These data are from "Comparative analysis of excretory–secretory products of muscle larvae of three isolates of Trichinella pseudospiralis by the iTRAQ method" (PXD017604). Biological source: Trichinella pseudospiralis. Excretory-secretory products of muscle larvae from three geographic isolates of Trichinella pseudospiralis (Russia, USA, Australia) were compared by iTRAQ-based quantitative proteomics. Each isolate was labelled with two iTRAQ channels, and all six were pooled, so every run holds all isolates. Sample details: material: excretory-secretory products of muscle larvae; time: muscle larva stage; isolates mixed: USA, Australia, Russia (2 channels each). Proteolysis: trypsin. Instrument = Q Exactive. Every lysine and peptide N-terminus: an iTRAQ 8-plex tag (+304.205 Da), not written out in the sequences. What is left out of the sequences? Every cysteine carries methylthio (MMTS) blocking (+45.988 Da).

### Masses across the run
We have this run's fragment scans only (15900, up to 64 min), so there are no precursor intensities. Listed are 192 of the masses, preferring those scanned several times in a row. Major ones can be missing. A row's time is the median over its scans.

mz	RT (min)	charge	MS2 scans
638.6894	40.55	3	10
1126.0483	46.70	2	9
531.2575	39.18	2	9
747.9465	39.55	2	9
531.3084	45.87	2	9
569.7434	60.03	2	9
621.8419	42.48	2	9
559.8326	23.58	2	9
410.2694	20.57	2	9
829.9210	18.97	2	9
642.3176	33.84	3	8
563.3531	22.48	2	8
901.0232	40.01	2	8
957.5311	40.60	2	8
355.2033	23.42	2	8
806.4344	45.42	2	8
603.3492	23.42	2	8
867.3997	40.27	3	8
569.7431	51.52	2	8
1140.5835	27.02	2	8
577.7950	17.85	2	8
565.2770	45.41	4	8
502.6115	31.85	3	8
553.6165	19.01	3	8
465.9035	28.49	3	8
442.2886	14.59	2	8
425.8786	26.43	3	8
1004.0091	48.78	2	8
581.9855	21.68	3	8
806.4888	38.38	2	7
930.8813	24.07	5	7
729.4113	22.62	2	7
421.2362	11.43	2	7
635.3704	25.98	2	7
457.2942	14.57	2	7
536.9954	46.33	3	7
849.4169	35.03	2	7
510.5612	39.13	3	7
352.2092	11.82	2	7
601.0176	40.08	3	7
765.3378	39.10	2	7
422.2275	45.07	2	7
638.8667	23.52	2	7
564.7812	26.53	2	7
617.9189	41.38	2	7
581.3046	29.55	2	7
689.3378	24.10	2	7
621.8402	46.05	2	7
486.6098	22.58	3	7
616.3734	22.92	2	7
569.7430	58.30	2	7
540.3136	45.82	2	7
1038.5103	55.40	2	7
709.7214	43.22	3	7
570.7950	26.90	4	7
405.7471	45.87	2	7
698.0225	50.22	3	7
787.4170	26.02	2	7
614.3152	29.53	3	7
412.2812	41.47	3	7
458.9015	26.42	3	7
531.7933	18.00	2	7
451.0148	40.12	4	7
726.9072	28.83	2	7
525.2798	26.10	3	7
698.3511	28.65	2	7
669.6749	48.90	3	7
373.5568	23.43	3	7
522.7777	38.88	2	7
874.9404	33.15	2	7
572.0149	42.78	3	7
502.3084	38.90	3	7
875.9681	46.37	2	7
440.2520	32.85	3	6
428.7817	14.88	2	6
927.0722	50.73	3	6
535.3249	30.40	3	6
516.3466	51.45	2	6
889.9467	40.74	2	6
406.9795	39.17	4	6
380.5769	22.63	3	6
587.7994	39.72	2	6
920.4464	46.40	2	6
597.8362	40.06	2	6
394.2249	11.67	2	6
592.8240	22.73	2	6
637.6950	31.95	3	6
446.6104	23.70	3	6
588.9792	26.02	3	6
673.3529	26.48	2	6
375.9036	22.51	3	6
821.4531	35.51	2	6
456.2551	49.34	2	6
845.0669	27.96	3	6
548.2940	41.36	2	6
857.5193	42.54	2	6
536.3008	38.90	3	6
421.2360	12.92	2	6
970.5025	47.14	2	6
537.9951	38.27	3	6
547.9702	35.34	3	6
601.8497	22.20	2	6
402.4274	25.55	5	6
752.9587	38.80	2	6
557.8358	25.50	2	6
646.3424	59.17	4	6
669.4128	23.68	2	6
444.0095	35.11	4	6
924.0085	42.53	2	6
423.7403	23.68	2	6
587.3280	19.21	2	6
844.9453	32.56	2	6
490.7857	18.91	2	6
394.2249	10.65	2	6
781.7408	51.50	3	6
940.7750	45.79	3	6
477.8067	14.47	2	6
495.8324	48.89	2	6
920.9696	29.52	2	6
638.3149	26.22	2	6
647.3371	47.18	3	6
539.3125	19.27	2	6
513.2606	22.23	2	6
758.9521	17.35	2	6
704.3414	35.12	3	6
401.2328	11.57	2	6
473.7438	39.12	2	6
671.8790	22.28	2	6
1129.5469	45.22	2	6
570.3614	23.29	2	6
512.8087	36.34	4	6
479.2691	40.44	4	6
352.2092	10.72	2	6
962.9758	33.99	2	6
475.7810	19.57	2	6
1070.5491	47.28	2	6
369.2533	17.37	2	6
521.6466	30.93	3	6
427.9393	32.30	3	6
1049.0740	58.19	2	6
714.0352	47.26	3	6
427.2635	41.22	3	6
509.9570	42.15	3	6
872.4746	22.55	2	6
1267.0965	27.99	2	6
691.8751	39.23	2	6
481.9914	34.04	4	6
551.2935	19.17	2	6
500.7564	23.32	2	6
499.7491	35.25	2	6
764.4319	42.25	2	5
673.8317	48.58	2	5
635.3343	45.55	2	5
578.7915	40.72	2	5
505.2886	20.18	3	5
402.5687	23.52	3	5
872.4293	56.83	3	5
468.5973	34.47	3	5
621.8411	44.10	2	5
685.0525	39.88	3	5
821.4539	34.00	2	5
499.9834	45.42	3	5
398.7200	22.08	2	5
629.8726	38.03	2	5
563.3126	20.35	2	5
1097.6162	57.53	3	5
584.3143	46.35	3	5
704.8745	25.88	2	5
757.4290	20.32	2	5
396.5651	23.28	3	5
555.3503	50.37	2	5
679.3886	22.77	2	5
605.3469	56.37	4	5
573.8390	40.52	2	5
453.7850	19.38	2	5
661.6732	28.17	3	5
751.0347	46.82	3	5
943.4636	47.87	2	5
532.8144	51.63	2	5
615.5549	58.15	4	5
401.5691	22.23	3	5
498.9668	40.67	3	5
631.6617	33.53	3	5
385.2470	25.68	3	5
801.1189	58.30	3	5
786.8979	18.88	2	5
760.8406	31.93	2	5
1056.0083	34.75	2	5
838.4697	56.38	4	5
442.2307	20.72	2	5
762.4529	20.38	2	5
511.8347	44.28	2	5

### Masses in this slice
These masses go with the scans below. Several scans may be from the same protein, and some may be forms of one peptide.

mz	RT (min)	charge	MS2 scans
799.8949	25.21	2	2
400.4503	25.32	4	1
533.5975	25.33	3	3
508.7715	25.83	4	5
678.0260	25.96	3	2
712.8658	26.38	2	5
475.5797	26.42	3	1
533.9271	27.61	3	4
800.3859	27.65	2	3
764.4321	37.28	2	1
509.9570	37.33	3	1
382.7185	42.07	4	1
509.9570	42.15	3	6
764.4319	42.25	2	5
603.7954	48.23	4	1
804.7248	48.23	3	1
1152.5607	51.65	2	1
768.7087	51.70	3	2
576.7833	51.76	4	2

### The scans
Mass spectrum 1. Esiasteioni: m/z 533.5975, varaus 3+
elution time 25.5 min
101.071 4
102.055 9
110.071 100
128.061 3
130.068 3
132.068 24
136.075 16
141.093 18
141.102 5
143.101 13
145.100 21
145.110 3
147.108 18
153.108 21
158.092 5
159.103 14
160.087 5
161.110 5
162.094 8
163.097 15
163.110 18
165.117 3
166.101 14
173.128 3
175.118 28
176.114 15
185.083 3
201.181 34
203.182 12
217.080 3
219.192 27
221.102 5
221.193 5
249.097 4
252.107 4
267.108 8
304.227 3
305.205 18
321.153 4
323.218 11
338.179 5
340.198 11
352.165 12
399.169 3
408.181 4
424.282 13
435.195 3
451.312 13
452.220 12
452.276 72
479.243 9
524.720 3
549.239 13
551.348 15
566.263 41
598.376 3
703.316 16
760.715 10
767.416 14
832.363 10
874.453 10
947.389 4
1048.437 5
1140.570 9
Peak identities: 110.071 -> H immonium; 452.276 -> b1; 566.263 -> y4; 175.118 -> y1; 703.316 -> y5; 136.075 -> Y immonium; 551.348 -> b2; 767.416 -> b4; 549.239 -> y4-NH3; 424.282 -> a1; 352.165 -> y5++; 452.220 -> y3; 832.363 -> y6; 102.055 -> E immonium; 267.108 -> internal EH; 158.092 -> y1-NH3; 338.179 -> y2; 1048.437 -> y8; 249.097 -> internal EH-H2O; 252.107 -> internal HN; 321.153 -> y2-NH3; 947.389 -> y7; 217.080 -> internal TD; 435.195 -> y3-NH3; 524.720 -> y8++
Hits: {"FVTDEHNNYR": "99%"}

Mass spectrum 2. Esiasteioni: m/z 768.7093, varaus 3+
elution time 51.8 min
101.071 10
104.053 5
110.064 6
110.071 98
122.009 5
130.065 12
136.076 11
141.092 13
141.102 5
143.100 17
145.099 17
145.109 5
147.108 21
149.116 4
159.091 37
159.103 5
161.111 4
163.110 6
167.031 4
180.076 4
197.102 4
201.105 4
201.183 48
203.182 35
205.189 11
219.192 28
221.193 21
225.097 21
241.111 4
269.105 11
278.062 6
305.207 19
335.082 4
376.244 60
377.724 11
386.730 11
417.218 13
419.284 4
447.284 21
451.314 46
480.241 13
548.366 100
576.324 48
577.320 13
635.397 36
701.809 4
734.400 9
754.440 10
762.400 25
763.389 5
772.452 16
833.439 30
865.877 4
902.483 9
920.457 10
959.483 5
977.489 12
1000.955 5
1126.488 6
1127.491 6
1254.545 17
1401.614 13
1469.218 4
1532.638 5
Peak identities: 548.366 -> y2; 110.071 -> H immonium; 376.244 -> b1; 576.324 -> b3; 451.314 -> y1; 159.091 -> W immonium; 635.397 -> y3; 833.439 -> b5; 762.400 -> b4; 225.097 -> internal HS; 447.284 -> b2; 305.207 -> whole tag; 1254.545 -> b9; 772.452 -> y4; 1401.614 -> b10; 977.489 -> b7; 377.724 -> y4-H2O++; 269.105 -> internal MH; 386.730 -> y4++; 101.071 -> Q immonium; 754.440 -> y4-H2O; 1127.491 -> b8 isotope; 278.062 -> internal CQ; 1126.488 -> b8; 1532.638 -> b11; 104.053 -> M immonium; 959.483 -> b7-H2O; 197.102 -> internal HS-CO; 241.111 -> internal MH-CO; 419.284 -> a2; 335.082 -> internal GCQ
Hits: {"AAEWASGCQFMHSPK": "99%"}

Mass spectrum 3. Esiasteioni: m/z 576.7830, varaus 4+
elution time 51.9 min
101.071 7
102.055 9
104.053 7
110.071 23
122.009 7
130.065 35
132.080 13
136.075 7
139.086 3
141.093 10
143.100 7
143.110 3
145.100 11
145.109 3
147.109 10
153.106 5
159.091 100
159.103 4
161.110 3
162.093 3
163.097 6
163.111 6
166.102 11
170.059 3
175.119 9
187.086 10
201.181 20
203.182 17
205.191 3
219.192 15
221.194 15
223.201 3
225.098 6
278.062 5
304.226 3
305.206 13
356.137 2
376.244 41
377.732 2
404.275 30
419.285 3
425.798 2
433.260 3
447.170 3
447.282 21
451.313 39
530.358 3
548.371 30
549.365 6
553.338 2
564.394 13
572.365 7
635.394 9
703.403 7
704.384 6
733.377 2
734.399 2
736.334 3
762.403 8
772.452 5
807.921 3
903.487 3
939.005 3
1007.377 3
Same neutral mass as scan 2, at another charge and at about the same time. The peaks in common include that scan's b1, b2, b4, y1, y2, y3 and y4.
Peak identities: 159.091 -> W immonium; 376.244 -> b1; 451.313 -> y1; 548.371 -> y2; 110.071 -> H immonium; 447.282 -> b2; 305.206 -> whole tag; 635.394 -> y3; 102.055 -> E immonium; 762.403 -> b4; 101.071 -> Q immonium; 104.053 -> M immonium; 278.062 -> internal CQ; 772.452 -> y4; 736.334 -> y10++; 419.285 -> a2; 903.487 -> y5; 530.358 -> y2-H2O; 356.137 -> internal MHS; 734.399 -> a4
Hits: {"AAEWASGCQFMHSPK": "99%"}

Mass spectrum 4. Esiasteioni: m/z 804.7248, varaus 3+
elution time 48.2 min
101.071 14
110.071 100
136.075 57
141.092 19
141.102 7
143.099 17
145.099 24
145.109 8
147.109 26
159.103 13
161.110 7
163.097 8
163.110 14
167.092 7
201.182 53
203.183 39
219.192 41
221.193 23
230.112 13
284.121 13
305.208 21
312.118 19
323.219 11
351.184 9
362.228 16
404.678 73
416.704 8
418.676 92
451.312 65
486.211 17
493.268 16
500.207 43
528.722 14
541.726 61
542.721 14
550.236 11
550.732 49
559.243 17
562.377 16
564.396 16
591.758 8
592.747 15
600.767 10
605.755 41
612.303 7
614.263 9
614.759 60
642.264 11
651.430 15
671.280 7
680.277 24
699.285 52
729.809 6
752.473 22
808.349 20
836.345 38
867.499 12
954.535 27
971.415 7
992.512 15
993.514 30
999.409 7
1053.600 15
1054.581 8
Peak identities: 110.071 -> H immonium; 418.676 -> b5++; 451.312 -> y1; 541.726 -> b7-H2O++; 614.759 -> b8++; 136.075 -> Y immonium; 699.285 -> b4; 550.732 -> b7++; 500.207 -> b6++; 605.755 -> b8-H2O++; 836.345 -> b5; 954.535 -> y6; 680.277 -> b9++; 752.473 -> y4; 305.208 -> whole tag; 808.349 -> a5; 564.396 -> y2; 493.268 -> b2; 362.228 -> b1; 651.430 -> y3; 1053.600 -> y7; 101.071 -> Q immonium; 230.112 -> internal TQ; 867.499 -> y5; 642.264 -> b3; 614.263 -> a3; 999.409 -> b6; 671.280 -> b9-H2O++; 971.415 -> a6; 729.809 -> b10++
Hits: {"GMCGHYTQMVSDTSLK": "99%"}

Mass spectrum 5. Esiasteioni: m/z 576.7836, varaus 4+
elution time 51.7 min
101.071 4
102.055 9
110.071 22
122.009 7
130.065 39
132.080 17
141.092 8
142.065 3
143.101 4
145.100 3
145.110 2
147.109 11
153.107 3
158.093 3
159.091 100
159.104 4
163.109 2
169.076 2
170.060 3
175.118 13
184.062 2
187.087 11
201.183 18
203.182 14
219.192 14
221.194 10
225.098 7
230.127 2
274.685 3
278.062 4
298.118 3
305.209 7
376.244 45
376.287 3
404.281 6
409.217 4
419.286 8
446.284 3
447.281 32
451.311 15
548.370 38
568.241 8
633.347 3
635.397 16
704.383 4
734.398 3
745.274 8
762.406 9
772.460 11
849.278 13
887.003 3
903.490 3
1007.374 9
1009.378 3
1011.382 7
Same neutral mass as scan 2, at another charge and at about the same time. Shared peaks include that scan's b1, b2, b4, y1, y2, y3 and y4.
Peak identities: 159.091 -> W immonium; 376.244 -> b1; 548.370 -> y2; 447.281 -> b2; 110.071 -> H immonium; 635.397 -> y3; 451.311 -> y1; 772.460 -> y4; 762.406 -> b4; 102.055 -> E immonium; 419.286 -> a2; 305.209 -> whole tag; 278.062 -> internal CQ; 101.071 -> Q immonium; 903.490 -> y5; 274.685 -> y2++
Hits: {"AAEWASGCQFMHSPK": "99%"}

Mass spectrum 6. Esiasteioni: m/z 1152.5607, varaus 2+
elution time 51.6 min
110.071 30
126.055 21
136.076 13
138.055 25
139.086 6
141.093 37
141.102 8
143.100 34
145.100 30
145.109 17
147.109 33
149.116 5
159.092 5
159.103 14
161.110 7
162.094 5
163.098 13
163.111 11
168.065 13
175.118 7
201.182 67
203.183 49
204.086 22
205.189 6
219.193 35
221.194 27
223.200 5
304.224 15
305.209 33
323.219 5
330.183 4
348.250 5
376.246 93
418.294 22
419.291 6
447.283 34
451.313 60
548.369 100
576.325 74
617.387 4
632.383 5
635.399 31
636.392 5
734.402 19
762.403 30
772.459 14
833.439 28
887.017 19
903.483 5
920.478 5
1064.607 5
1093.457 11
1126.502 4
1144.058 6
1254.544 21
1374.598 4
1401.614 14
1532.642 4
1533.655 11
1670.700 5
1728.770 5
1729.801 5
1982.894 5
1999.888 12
Same neutral mass as scan 2, at another charge and at about the same time. Shared peaks include that scan's b8, b9, b10, b11, y1, y2, y3 and y4.
Peak identities: 548.369 -> y2; 376.246 -> b1; 576.325 -> b3; 451.313 -> y1; 447.283 -> b2; 305.209 -> whole tag; 635.399 -> y3; 762.403 -> b4; 110.071 -> H immonium; 833.439 -> b5; 1254.544 -> b9; 772.459 -> y4; 1401.614 -> b10; 419.291 -> a2; 1144.058 -> prec-NH3++; 1728.770 -> y12; 920.478 -> b6; 348.250 -> a1; 903.483 -> y5; 159.092 -> W immonium; 1532.642 -> b11; 1126.502 -> b8; 617.387 -> y3-H2O
Hits: {"AAEWASGCQFMHSPK": "99%"}

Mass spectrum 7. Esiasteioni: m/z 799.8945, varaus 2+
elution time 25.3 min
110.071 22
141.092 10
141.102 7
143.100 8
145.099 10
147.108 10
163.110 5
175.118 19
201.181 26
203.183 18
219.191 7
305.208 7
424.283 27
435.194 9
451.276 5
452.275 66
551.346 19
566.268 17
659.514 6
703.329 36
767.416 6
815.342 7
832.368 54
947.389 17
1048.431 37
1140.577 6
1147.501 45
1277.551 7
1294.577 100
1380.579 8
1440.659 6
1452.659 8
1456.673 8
The same neutral mass as scan 1, at another charge and at about the same time. Shared peaks include scan 1's b2, b4, y1, y4, y5, y6, y7 and y8.
Peak identities: 452.275 -> b1; 832.368 -> y6; 1147.501 -> y9; 1048.431 -> y8; 703.329 -> y5; 424.283 -> a1; 110.071 -> H immonium; 551.346 -> b2; 175.118 -> y1; 947.389 -> y7; 566.268 -> y4; 435.194 -> y3-NH3; 815.342 -> y6-NH3; 767.416 -> b4
Hits: {"FVTDEHNNYR": "99%"}

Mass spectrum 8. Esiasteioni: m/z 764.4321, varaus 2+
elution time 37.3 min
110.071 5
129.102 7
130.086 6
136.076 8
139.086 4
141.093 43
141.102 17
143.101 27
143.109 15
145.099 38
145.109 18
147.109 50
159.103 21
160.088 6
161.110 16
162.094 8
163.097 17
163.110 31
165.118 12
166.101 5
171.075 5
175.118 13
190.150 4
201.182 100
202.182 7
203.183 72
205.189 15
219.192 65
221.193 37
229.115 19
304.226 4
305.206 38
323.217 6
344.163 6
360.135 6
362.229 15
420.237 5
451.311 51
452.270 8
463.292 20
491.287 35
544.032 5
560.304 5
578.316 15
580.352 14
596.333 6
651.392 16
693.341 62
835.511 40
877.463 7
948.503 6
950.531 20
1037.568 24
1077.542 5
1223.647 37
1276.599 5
Peak identities: 693.341 -> b3; 451.311 -> y1; 835.511 -> y5; 491.287 -> b1; 1037.568 -> y7; 463.292 -> a1; 950.531 -> y6; 651.392 -> y3; 578.316 -> b2; 580.352 -> y2; 877.463 -> b5; 948.503 -> b6; 560.304 -> b2-H2O; 1077.542 -> b7
Hits: {"WSDALAEK": "99%"}

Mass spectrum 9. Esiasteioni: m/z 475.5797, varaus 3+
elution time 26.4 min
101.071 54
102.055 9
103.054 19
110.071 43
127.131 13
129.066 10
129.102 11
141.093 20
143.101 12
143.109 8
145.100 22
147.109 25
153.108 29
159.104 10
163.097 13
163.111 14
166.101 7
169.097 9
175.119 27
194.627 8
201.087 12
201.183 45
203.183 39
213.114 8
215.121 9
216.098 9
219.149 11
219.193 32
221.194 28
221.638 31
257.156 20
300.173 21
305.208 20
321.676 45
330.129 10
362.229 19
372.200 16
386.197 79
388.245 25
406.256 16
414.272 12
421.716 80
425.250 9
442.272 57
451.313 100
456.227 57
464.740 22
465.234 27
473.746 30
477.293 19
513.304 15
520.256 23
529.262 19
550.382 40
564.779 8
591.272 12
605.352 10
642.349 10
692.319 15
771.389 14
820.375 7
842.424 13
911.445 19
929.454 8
Peak identities: 442.272 -> y4; 101.071 -> Q immonium; 221.638 -> y4++; 175.119 -> y1; 257.156 -> y2-NH3; 305.208 -> whole tag; 477.293 -> b2; 406.256 -> b1; 692.319 -> y6; 591.272 -> y5; 605.352 -> b3; 425.250 -> y4-NH3; 820.375 -> y7
Hits: {"TAQQTCPAVR": "90%"}

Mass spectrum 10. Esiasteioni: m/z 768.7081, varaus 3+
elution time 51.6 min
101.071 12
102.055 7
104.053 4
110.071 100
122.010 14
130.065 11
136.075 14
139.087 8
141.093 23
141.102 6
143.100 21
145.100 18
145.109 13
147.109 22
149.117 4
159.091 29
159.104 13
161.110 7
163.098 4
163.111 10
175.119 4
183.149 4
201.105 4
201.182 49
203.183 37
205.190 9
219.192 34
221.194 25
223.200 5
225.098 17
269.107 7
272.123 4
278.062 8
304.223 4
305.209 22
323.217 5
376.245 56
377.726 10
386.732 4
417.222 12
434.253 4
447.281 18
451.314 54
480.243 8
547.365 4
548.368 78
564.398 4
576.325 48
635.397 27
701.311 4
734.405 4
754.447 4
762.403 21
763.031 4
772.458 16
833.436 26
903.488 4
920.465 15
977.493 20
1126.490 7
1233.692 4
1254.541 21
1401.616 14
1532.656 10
Same neutral mass as scan 3, in a different charge state and at about the same time. Recurring here: that scan's b1, b2, b4, y1, y2, y3, y4 and y5.
Peak identities: 110.071 -> H immonium; 548.368 -> y2; 376.245 -> b1; 451.314 -> y1; 576.325 -> b3; 159.091 -> W immonium; 635.397 -> y3; 833.436 -> b5; 305.209 -> whole tag; 1254.541 -> b9; 762.403 -> b4; 977.493 -> b7; 447.281 -> b2; 225.098 -> internal HS; 772.458 -> y4; 920.465 -> b6; 1401.616 -> b10; 101.071 -> Q immonium; 1532.656 -> b11; 377.726 -> y4-H2O++; 278.062 -> internal CQ; 269.107 -> internal MH; 1126.490 -> b8; 102.055 -> E immonium; 104.053 -> M immonium; 734.405 -> a4; 763.031 -> prec-NH3+++; 386.732 -> y4++; 903.488 -> y5; 754.447 -> y4-H2O
Hits: {"AAEWASGCQFMHSPK": "99%"}

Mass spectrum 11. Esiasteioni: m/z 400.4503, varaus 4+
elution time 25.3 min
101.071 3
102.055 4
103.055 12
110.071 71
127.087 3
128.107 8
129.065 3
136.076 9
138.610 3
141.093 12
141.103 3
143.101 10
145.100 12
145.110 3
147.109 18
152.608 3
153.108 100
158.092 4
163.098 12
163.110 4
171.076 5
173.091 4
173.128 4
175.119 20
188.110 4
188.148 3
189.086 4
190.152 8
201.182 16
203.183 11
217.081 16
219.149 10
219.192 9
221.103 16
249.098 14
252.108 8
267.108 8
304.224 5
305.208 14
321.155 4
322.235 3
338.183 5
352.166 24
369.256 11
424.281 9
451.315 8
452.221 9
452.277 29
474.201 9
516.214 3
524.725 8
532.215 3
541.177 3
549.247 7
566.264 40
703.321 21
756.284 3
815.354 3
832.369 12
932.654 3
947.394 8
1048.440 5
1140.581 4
Same neutral mass as scan 1, in a different charge state and at about the same time. Shared peaks include scan 1's y3, y4, y5, y5++, y6, y7, y8 and y8++.
Peak identities: 110.071 -> H immonium; 566.264 -> y4; 452.277 -> b1; 352.166 -> y5++; 703.321 -> y5; 175.119 -> y1; 217.081 -> internal TD; 249.098 -> internal EH-H2O; 832.369 -> y6; 136.076 -> Y immonium; 452.221 -> y3; 424.281 -> a1; 474.201 -> y7++; 252.108 -> internal HN; 947.394 -> y7; 524.725 -> y8++; 267.108 -> internal EH; 549.247 -> y4-NH3; 1048.440 -> y8; 338.183 -> y2; 321.155 -> y2-NH3; 102.055 -> E immonium; 189.086 -> internal TD-CO; 158.092 -> y1-NH3; 516.214 -> y8-NH3++
Hits: {"FVTDEHNNYR": "99%"}

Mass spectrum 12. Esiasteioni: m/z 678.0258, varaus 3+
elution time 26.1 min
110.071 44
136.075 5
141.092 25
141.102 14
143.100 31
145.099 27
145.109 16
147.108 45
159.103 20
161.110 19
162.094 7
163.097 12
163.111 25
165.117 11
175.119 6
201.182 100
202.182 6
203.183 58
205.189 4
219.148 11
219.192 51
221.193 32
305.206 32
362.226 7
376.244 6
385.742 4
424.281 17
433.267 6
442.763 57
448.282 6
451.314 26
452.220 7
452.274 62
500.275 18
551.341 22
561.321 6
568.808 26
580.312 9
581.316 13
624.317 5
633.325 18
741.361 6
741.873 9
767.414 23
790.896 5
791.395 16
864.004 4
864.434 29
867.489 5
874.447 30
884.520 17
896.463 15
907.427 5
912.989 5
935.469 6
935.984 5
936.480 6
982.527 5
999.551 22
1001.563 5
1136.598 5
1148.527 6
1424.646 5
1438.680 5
Relative to scan 7, the neutral mass is about 433.28 Da heavier. Recurring here: scan 7's b1, b2 and b4. Moved by the same mass: scan 7's y4 to 999.551 (y5 here), y5 to 1136.598 (y6 here).
Peak identities: 452.274 -> b1; 442.763 -> y4++; 110.071 -> H immonium; 568.808 -> y6++; 451.314 -> y1; 767.414 -> b4; 999.551 -> y5; 551.341 -> b2; 633.325 -> y7++; 500.275 -> y5++; 424.281 -> a1; 884.520 -> y4; 896.463 -> b5; 1148.527 -> b7; 741.361 -> y9++; 790.896 -> y10++; 982.527 -> y5-NH3; 624.317 -> y7-H2O++; 1136.598 -> y6; 867.489 -> y4-NH3; 136.075 -> Y immonium; 385.742 -> y3++
Hits: {"FVTDEHN(+0.98)NYRK": "99%"}

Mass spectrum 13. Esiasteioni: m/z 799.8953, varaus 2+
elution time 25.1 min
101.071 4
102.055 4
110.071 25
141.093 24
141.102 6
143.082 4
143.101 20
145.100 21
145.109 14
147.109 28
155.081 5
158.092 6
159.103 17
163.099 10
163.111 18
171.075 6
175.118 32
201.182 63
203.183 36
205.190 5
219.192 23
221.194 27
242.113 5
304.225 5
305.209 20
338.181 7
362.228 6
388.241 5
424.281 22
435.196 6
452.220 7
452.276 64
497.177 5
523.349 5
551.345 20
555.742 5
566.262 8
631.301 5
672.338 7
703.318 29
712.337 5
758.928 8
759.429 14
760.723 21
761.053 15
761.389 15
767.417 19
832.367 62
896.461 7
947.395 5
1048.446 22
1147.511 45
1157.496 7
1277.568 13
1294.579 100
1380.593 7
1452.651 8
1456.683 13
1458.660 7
The same precursor as scan 7 and at about the same time. The peaks in common include scan 7's b4, y1, y4, y5, y6, y7, y8 and y9.
Peak identities: 452.276 -> b1; 832.367 -> y6; 1147.511 -> y9; 175.118 -> y1; 703.318 -> y5; 110.071 -> H immonium; 424.281 -> a1; 1048.446 -> y8; 305.209 -> whole tag; 551.345 -> b2; 767.417 -> b4; 566.262 -> y4; 896.461 -> b5; 452.220 -> y3; 338.181 -> y2; 158.092 -> y1-NH3; 435.196 -> y3-NH3; 947.395 -> y7; 631.301 -> b8++; 523.349 -> a2; 102.055 -> E immonium
Hits: {"FVTDEHNNYR": "99%"}

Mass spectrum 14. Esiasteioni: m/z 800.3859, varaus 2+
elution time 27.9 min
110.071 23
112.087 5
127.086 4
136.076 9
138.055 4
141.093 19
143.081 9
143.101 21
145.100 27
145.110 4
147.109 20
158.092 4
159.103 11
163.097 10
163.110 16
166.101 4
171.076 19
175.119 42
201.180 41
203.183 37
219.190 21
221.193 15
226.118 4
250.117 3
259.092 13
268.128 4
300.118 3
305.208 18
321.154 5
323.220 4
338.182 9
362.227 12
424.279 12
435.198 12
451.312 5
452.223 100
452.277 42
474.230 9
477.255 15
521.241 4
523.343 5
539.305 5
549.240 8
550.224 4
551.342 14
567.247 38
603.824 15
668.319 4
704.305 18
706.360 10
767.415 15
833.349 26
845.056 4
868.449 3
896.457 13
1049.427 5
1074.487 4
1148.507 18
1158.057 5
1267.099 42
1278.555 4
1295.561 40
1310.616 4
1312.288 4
Compared with scan 13, the neutral mass is about 0.98 Da heavier. The peaks in common include that scan's b1, b2, b4, b5, y1, y2 and y3. Moved by the same mass: that scan's y4 to 567.247, y5 to 704.305, y6 to 833.349, y8 to 1049.427, y9 to 1148.507.
Peak identities: 452.223 -> y3; 175.119 -> y1; 452.277 -> b1; 567.247 -> y4; 833.349 -> y6; 110.071 -> H immonium; 1148.507 -> y9; 704.305 -> y5; 305.208 -> whole tag; 767.415 -> b4; 551.342 -> b2; 896.457 -> b5; 424.279 -> a1; 435.198 -> y3-NH3; 338.182 -> y2; 136.076 -> Y immonium; 549.240 -> y4-H2O; 1049.427 -> y8; 321.154 -> y2-NH3; 523.343 -> a2; 112.087 -> R-NH3 immonium; 158.092 -> y1-NH3; 550.224 -> y4-NH3
Hits: {"FVTDEHN(+0.98)NYR": "99%"}

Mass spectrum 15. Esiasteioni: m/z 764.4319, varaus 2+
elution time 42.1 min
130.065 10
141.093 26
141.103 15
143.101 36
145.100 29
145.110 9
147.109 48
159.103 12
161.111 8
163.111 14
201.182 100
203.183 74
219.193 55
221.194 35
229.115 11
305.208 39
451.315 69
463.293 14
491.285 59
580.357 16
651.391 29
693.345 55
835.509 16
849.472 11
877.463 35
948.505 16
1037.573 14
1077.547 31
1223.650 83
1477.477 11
Same precursor as scan 8, but 5 min later. The peaks in common include scan 8's b5, b6, b7, y1, y2, y3, y5 and y7.
Peak identities: 451.315 -> y1; 491.285 -> b1; 693.345 -> b3; 305.208 -> whole tag; 877.463 -> b5; 1077.547 -> b7; 651.391 -> y3; 580.357 -> y2; 835.509 -> y5; 948.505 -> b6; 463.293 -> a1; 1037.573 -> y7; 849.472 -> a5
Hits: {"WSDALAEK": "98%"}

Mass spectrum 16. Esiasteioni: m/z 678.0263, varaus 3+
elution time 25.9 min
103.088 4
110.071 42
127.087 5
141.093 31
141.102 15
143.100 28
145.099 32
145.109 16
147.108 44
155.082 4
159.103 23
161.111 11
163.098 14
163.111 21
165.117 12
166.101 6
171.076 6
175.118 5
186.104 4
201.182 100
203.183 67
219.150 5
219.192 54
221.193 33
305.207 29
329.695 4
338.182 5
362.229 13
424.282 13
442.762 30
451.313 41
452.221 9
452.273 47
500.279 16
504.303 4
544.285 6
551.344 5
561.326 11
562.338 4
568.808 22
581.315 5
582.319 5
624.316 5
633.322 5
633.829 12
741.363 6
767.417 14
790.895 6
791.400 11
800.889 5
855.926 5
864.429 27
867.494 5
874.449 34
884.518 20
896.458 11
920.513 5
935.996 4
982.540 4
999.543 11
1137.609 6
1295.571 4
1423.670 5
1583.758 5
The same precursor as scan 12 and at about the same time. Recurring here: scan 12's y4, y4++, y5, y5++, y6++, y7++, y9++ and y10++.
Peak identities: 452.273 -> b1; 110.071 -> H immonium; 451.313 -> y1; 442.762 -> y4++; 305.207 -> whole tag; 568.808 -> y6++; 884.518 -> y4; 500.279 -> y5++; 767.417 -> b4; 424.282 -> a1; 999.543 -> y5; 791.400 -> y10++ isotope; 896.458 -> b5; 741.363 -> y9++; 790.895 -> y10++; 633.322 -> y7++; 551.344 -> b2; 867.494 -> y4-NH3; 624.316 -> y7-H2O++
Hits: {"FVTDEHN(+0.98)NYRK": "99%"}

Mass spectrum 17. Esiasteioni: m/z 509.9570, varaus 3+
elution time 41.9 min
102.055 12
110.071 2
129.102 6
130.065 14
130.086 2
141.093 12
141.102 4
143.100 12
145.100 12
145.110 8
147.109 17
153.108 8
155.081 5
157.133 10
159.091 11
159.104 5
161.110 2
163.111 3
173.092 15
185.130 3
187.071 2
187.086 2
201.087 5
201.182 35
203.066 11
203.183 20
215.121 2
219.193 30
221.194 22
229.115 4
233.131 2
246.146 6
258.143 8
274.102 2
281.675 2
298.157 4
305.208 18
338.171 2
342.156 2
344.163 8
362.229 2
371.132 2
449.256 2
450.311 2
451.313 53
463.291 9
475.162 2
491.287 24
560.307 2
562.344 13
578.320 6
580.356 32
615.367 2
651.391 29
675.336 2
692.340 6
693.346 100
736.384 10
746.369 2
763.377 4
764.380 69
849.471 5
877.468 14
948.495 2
Same neutral mass as scan 15, in a different charge state and at about the same time. Recurring here: that scan's b1, b3, b5, b6, y1, y2 and y3.
Peak identities: 693.346 -> b3; 764.380 -> b4; 451.313 -> y1; 580.356 -> y2; 651.391 -> y3; 491.287 -> b1; 305.208 -> whole tag; 173.092 -> internal AE-CO; 877.468 -> b5; 562.344 -> y2-H2O; 102.055 -> E immonium; 203.066 -> internal SD; 159.091 -> W immonium; 736.384 -> a4; 463.291 -> a1; 578.320 -> b2; 201.087 -> internal AE; 849.471 -> a5; 281.675 -> y2-H2O++; 274.102 -> internal SDA; 675.336 -> b3-H2O; 560.307 -> b2-H2O; 948.495 -> b6; 746.369 -> b4-H2O; 187.071 -> internal DA
Hits: {"WSDALAEK": "99%"}

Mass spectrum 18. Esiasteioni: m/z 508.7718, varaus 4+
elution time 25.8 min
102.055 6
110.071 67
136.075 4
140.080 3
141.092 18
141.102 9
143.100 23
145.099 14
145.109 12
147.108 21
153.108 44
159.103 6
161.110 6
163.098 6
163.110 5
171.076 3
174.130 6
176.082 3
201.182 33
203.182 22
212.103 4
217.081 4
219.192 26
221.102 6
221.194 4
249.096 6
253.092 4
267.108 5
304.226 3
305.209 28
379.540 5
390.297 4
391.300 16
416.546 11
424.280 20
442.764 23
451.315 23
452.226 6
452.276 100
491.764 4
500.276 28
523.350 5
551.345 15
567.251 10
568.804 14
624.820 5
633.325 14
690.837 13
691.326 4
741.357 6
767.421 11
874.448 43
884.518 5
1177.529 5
The same neutral mass as scan 16, at another charge and at about the same time. Recurring here: that scan's b4, y1, y4, y4++, y5++, y6++, y7++ and y9++.
Peak identities: 452.276 -> b1; 110.071 -> H immonium; 500.276 -> y5++; 305.209 -> whole tag; 442.764 -> y4++; 451.315 -> y1; 424.280 -> a1; 551.345 -> b2; 568.804 -> y6++; 633.325 -> y7++; 690.837 -> y8++; 767.421 -> b4; 249.096 -> internal EH-H2O; 102.055 -> E immonium; 741.357 -> y9++; 884.518 -> y4; 267.108 -> internal EH; 523.350 -> a2; 379.540 -> y6+++; 253.092 -> internal HN(+0.98); 491.764 -> y5-NH3++; 217.081 -> internal TD; 136.075 -> Y immonium
Hits: {"FVTDEHN(+0.98)NYRK": "99%"}

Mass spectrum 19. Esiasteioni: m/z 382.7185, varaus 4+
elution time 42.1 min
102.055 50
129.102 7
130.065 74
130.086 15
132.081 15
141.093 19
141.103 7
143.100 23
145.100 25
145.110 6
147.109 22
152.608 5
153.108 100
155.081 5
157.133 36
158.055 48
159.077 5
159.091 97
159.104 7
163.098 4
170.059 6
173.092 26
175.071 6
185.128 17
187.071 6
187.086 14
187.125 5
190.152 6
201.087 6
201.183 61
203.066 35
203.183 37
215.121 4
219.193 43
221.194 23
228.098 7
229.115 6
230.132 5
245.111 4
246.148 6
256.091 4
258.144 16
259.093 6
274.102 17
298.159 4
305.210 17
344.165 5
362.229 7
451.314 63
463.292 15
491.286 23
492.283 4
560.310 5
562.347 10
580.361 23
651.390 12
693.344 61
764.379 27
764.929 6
Same neutral mass as scan 17, at another charge and at about the same time. The peaks in common include that scan's b1, b3, b4, y1 and y3.
Peak identities: 159.091 -> W immonium; 451.314 -> y1; 693.344 -> b3; 102.055 -> E immonium; 764.379 -> b4; 491.286 -> b1; 305.210 -> whole tag; 274.102 -> internal SDA; 463.292 -> a1; 651.390 -> y3; 562.347 -> y2-H2O; 560.310 -> b2-H2O; 256.091 -> internal SDA-H2O
Hits: {"WSDALAEK": "99%"}

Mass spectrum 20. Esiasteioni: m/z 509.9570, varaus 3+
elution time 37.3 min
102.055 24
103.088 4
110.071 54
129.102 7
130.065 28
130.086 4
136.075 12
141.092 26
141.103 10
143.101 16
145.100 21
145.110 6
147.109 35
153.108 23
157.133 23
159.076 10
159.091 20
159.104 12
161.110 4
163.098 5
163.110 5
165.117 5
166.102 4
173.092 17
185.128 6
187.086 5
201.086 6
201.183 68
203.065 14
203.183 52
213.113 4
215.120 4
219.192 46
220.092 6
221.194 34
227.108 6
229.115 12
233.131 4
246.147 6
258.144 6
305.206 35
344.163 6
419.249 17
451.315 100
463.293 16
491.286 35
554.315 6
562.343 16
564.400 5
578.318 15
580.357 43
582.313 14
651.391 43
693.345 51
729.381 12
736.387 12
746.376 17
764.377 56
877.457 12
The same precursor as scan 17, but 5 min earlier. Recurring here: scan 17's b1, b2, b3, b4, b5, y1, y2 and y3.
Peak identities: 451.315 -> y1; 764.377 -> b4; 693.345 -> b3; 580.357 -> y2; 651.391 -> y3; 491.286 -> b1; 102.055 -> E immonium; 159.091 -> W immonium; 746.376 -> b4-H2O; 562.343 -> y2-H2O; 463.293 -> a1; 578.318 -> b2; 877.457 -> b5; 736.387 -> a4
Hits: {"WSDALAEK": "99%"}

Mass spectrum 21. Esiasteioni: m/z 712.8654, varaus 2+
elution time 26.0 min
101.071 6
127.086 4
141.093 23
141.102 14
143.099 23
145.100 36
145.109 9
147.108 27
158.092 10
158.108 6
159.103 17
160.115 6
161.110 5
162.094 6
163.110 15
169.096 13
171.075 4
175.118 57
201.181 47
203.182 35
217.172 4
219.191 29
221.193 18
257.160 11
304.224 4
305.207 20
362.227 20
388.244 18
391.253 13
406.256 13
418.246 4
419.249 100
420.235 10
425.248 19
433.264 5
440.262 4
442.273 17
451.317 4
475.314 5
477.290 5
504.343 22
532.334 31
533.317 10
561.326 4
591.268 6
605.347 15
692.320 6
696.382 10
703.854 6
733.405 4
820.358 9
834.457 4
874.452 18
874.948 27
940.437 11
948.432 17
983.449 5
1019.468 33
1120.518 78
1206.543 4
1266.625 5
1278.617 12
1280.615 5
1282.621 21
Same neutral mass as scan 9, at another charge and at about the same time. The peaks in common include that scan's b1, b2, b3, y1, y4, y5, y6 and y7.
Peak identities: 175.118 -> y1; 1019.468 -> y9; 305.207 -> whole tag; 425.248 -> y4-NH3; 948.432 -> y8; 442.273 -> y4; 605.347 -> b3; 406.256 -> b1; 257.160 -> y2-NH3; 158.092 -> y1-NH3; 820.358 -> y7; 692.320 -> y6; 591.268 -> y5; 101.071 -> Q immonium; 703.854 -> prec-H2O++; 983.449 -> b6; 477.290 -> b2; 733.405 -> b4; 834.457 -> b5
Hits: {"TAQQTCPAVR": "99%"}

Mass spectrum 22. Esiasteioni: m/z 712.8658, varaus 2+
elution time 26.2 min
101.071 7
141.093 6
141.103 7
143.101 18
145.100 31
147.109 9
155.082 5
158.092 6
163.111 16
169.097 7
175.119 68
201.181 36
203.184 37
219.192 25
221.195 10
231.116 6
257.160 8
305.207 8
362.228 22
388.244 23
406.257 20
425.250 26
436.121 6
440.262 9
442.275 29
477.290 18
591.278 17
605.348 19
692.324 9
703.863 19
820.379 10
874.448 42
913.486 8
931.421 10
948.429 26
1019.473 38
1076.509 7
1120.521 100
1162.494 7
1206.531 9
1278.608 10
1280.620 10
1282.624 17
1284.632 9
The same neutral mass as scan 9, in a different charge state and at about the same time. Recurring here: scan 9's b1, b2, b3, y1, y4, y5, y6 and y7.
Peak identities: 175.119 -> y1; 1019.473 -> y9; 442.275 -> y4; 425.250 -> y4-NH3; 948.429 -> y8; 406.257 -> b1; 605.348 -> b3; 703.863 -> prec-H2O++; 477.290 -> b2; 591.278 -> y5; 820.379 -> y7; 931.421 -> y8-NH3; 692.324 -> y6; 257.160 -> y2-NH3; 101.071 -> Q immonium; 158.092 -> y1-NH3
Hits: {"TAQQTCPAVR": "99%"}

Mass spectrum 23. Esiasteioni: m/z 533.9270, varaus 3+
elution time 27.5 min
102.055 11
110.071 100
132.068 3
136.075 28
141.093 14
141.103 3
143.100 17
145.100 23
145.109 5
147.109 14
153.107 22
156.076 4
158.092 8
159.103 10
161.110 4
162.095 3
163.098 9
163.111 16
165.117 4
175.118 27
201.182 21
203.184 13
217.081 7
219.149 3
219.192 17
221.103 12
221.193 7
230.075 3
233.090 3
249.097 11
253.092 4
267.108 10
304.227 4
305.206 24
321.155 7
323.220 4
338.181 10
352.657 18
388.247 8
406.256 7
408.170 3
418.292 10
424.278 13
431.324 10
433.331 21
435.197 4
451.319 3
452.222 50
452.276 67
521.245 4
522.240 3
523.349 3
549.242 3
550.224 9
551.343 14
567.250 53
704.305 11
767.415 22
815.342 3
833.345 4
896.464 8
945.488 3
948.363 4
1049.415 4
Same neutral mass as scan 14, at another charge and at about the same time. The peaks in common include scan 14's b5, y1, y2, y3, y4, y5, y6 and y8.
Peak identities: 110.071 -> H immonium; 452.276 -> b1; 567.250 -> y4; 452.222 -> y3; 136.075 -> Y immonium; 175.118 -> y1; 767.415 -> b4; 352.657 -> y5++; 551.343 -> b2; 424.278 -> a1; 249.097 -> internal EH-H2O; 704.305 -> y5; 102.055 -> E immonium; 338.181 -> y2; 267.108 -> internal EH; 550.224 -> y4-NH3; 896.464 -> b5; 158.092 -> y1-NH3; 217.081 -> internal TD; 321.155 -> y2-NH3; 833.345 -> y6; 435.197 -> y3-NH3; 1049.415 -> y8; 948.363 -> y7; 253.092 -> internal HN(+0.98); 815.342 -> y6-H2O; 230.075 -> internal N(+0.98)N; 408.170 -> y6-H2O++; 523.349 -> a2
Hits: {"FVTDEHN(+0.98)NYR": "99%"}

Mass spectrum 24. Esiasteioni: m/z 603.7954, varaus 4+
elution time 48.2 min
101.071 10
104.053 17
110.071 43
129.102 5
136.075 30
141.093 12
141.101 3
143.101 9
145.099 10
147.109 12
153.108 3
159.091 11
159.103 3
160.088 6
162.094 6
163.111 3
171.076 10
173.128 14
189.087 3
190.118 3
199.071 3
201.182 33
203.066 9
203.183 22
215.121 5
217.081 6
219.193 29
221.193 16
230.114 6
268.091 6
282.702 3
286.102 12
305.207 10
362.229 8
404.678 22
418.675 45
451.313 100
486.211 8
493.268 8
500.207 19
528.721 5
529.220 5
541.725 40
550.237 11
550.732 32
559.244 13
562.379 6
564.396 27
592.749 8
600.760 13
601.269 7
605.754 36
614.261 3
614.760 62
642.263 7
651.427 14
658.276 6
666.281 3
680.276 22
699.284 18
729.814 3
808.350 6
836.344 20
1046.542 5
Same neutral mass as scan 4, in a different charge state and at about the same time. Shared peaks include that scan's b6++, b7++, b8++, b9++, b10++, y1, y2 and y3.
Peak identities: 451.313 -> y1; 614.760 -> b8++; 418.675 -> b5++; 110.071 -> H immonium; 541.725 -> b7-H2O++; 605.754 -> b8-H2O++; 550.732 -> b7++; 136.075 -> Y immonium; 564.396 -> y2; 680.276 -> b9++; 836.344 -> b5; 500.207 -> b6++; 699.284 -> b4; 104.053 -> M immonium; 651.427 -> y3; 305.207 -> whole tag; 101.071 -> Q immonium; 203.066 -> internal SD; 362.229 -> b1; 493.268 -> b2; 642.263 -> b3; 217.081 -> internal DT; 808.350 -> a5; 199.071 -> internal DT-H2O; 282.702 -> y2++; 729.814 -> b10++
Hits: {"GMCGHYTQMVSDTSLK": "99%"}

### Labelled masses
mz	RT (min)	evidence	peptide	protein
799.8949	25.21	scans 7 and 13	FVTDEHNNYR	GLIPR1L1
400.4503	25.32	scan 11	FVTDEHNNYR	GLIPR1L1
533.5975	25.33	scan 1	FVTDEHNNYR	GLIPR1L1
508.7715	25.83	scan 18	FVTDEHN(+0.98)NYRK	GLIPR1L1
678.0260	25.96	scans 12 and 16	FVTDEHN(+0.98)NYRK	GLIPR1L1
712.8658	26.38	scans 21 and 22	TAQQTCPAVR	GLIPR1L1
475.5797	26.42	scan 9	TAQQTCPAVR	GLIPR1L1
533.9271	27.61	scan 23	FVTDEHN(+0.98)NYR	GLIPR1L1
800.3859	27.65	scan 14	FVTDEHN(+0.98)NYR	GLIPR1L1
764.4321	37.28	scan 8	WSDALAEK	GLIPR1L1
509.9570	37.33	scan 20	WSDALAEK	GLIPR1L1
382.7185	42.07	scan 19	WSDALAEK	GLIPR1L1
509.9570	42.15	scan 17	WSDALAEK	GLIPR1L1
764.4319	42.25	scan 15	WSDALAEK	GLIPR1L1
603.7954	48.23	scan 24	GMCGHYTQMVSDTSLK	GLIPR1L1
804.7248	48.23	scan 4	GMCGHYTQMVSDTSLK	GLIPR1L1
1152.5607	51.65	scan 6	AAEWASGCQFMHSPK	GLIPR1L1
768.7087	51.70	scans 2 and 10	AAEWASGCQFMHSPK	GLIPR1L1
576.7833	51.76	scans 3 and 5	AAEWASGCQFMHSPK	GLIPR1L1

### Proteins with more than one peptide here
- Scans 1, 2, 3, 4, 5, 6, 7, 8, 9, 10, 11, 12, 13, 14, 15, 16, 17, 18, 19, 20, 21, 22, 23 and 24: 6 peptides of GLIPR1-like protein 1 (GLIPR1L1, A0A0V1FPM9). These scans cover residues 207-217, 238-260, 319-334 and 376-385 of its 443 residues.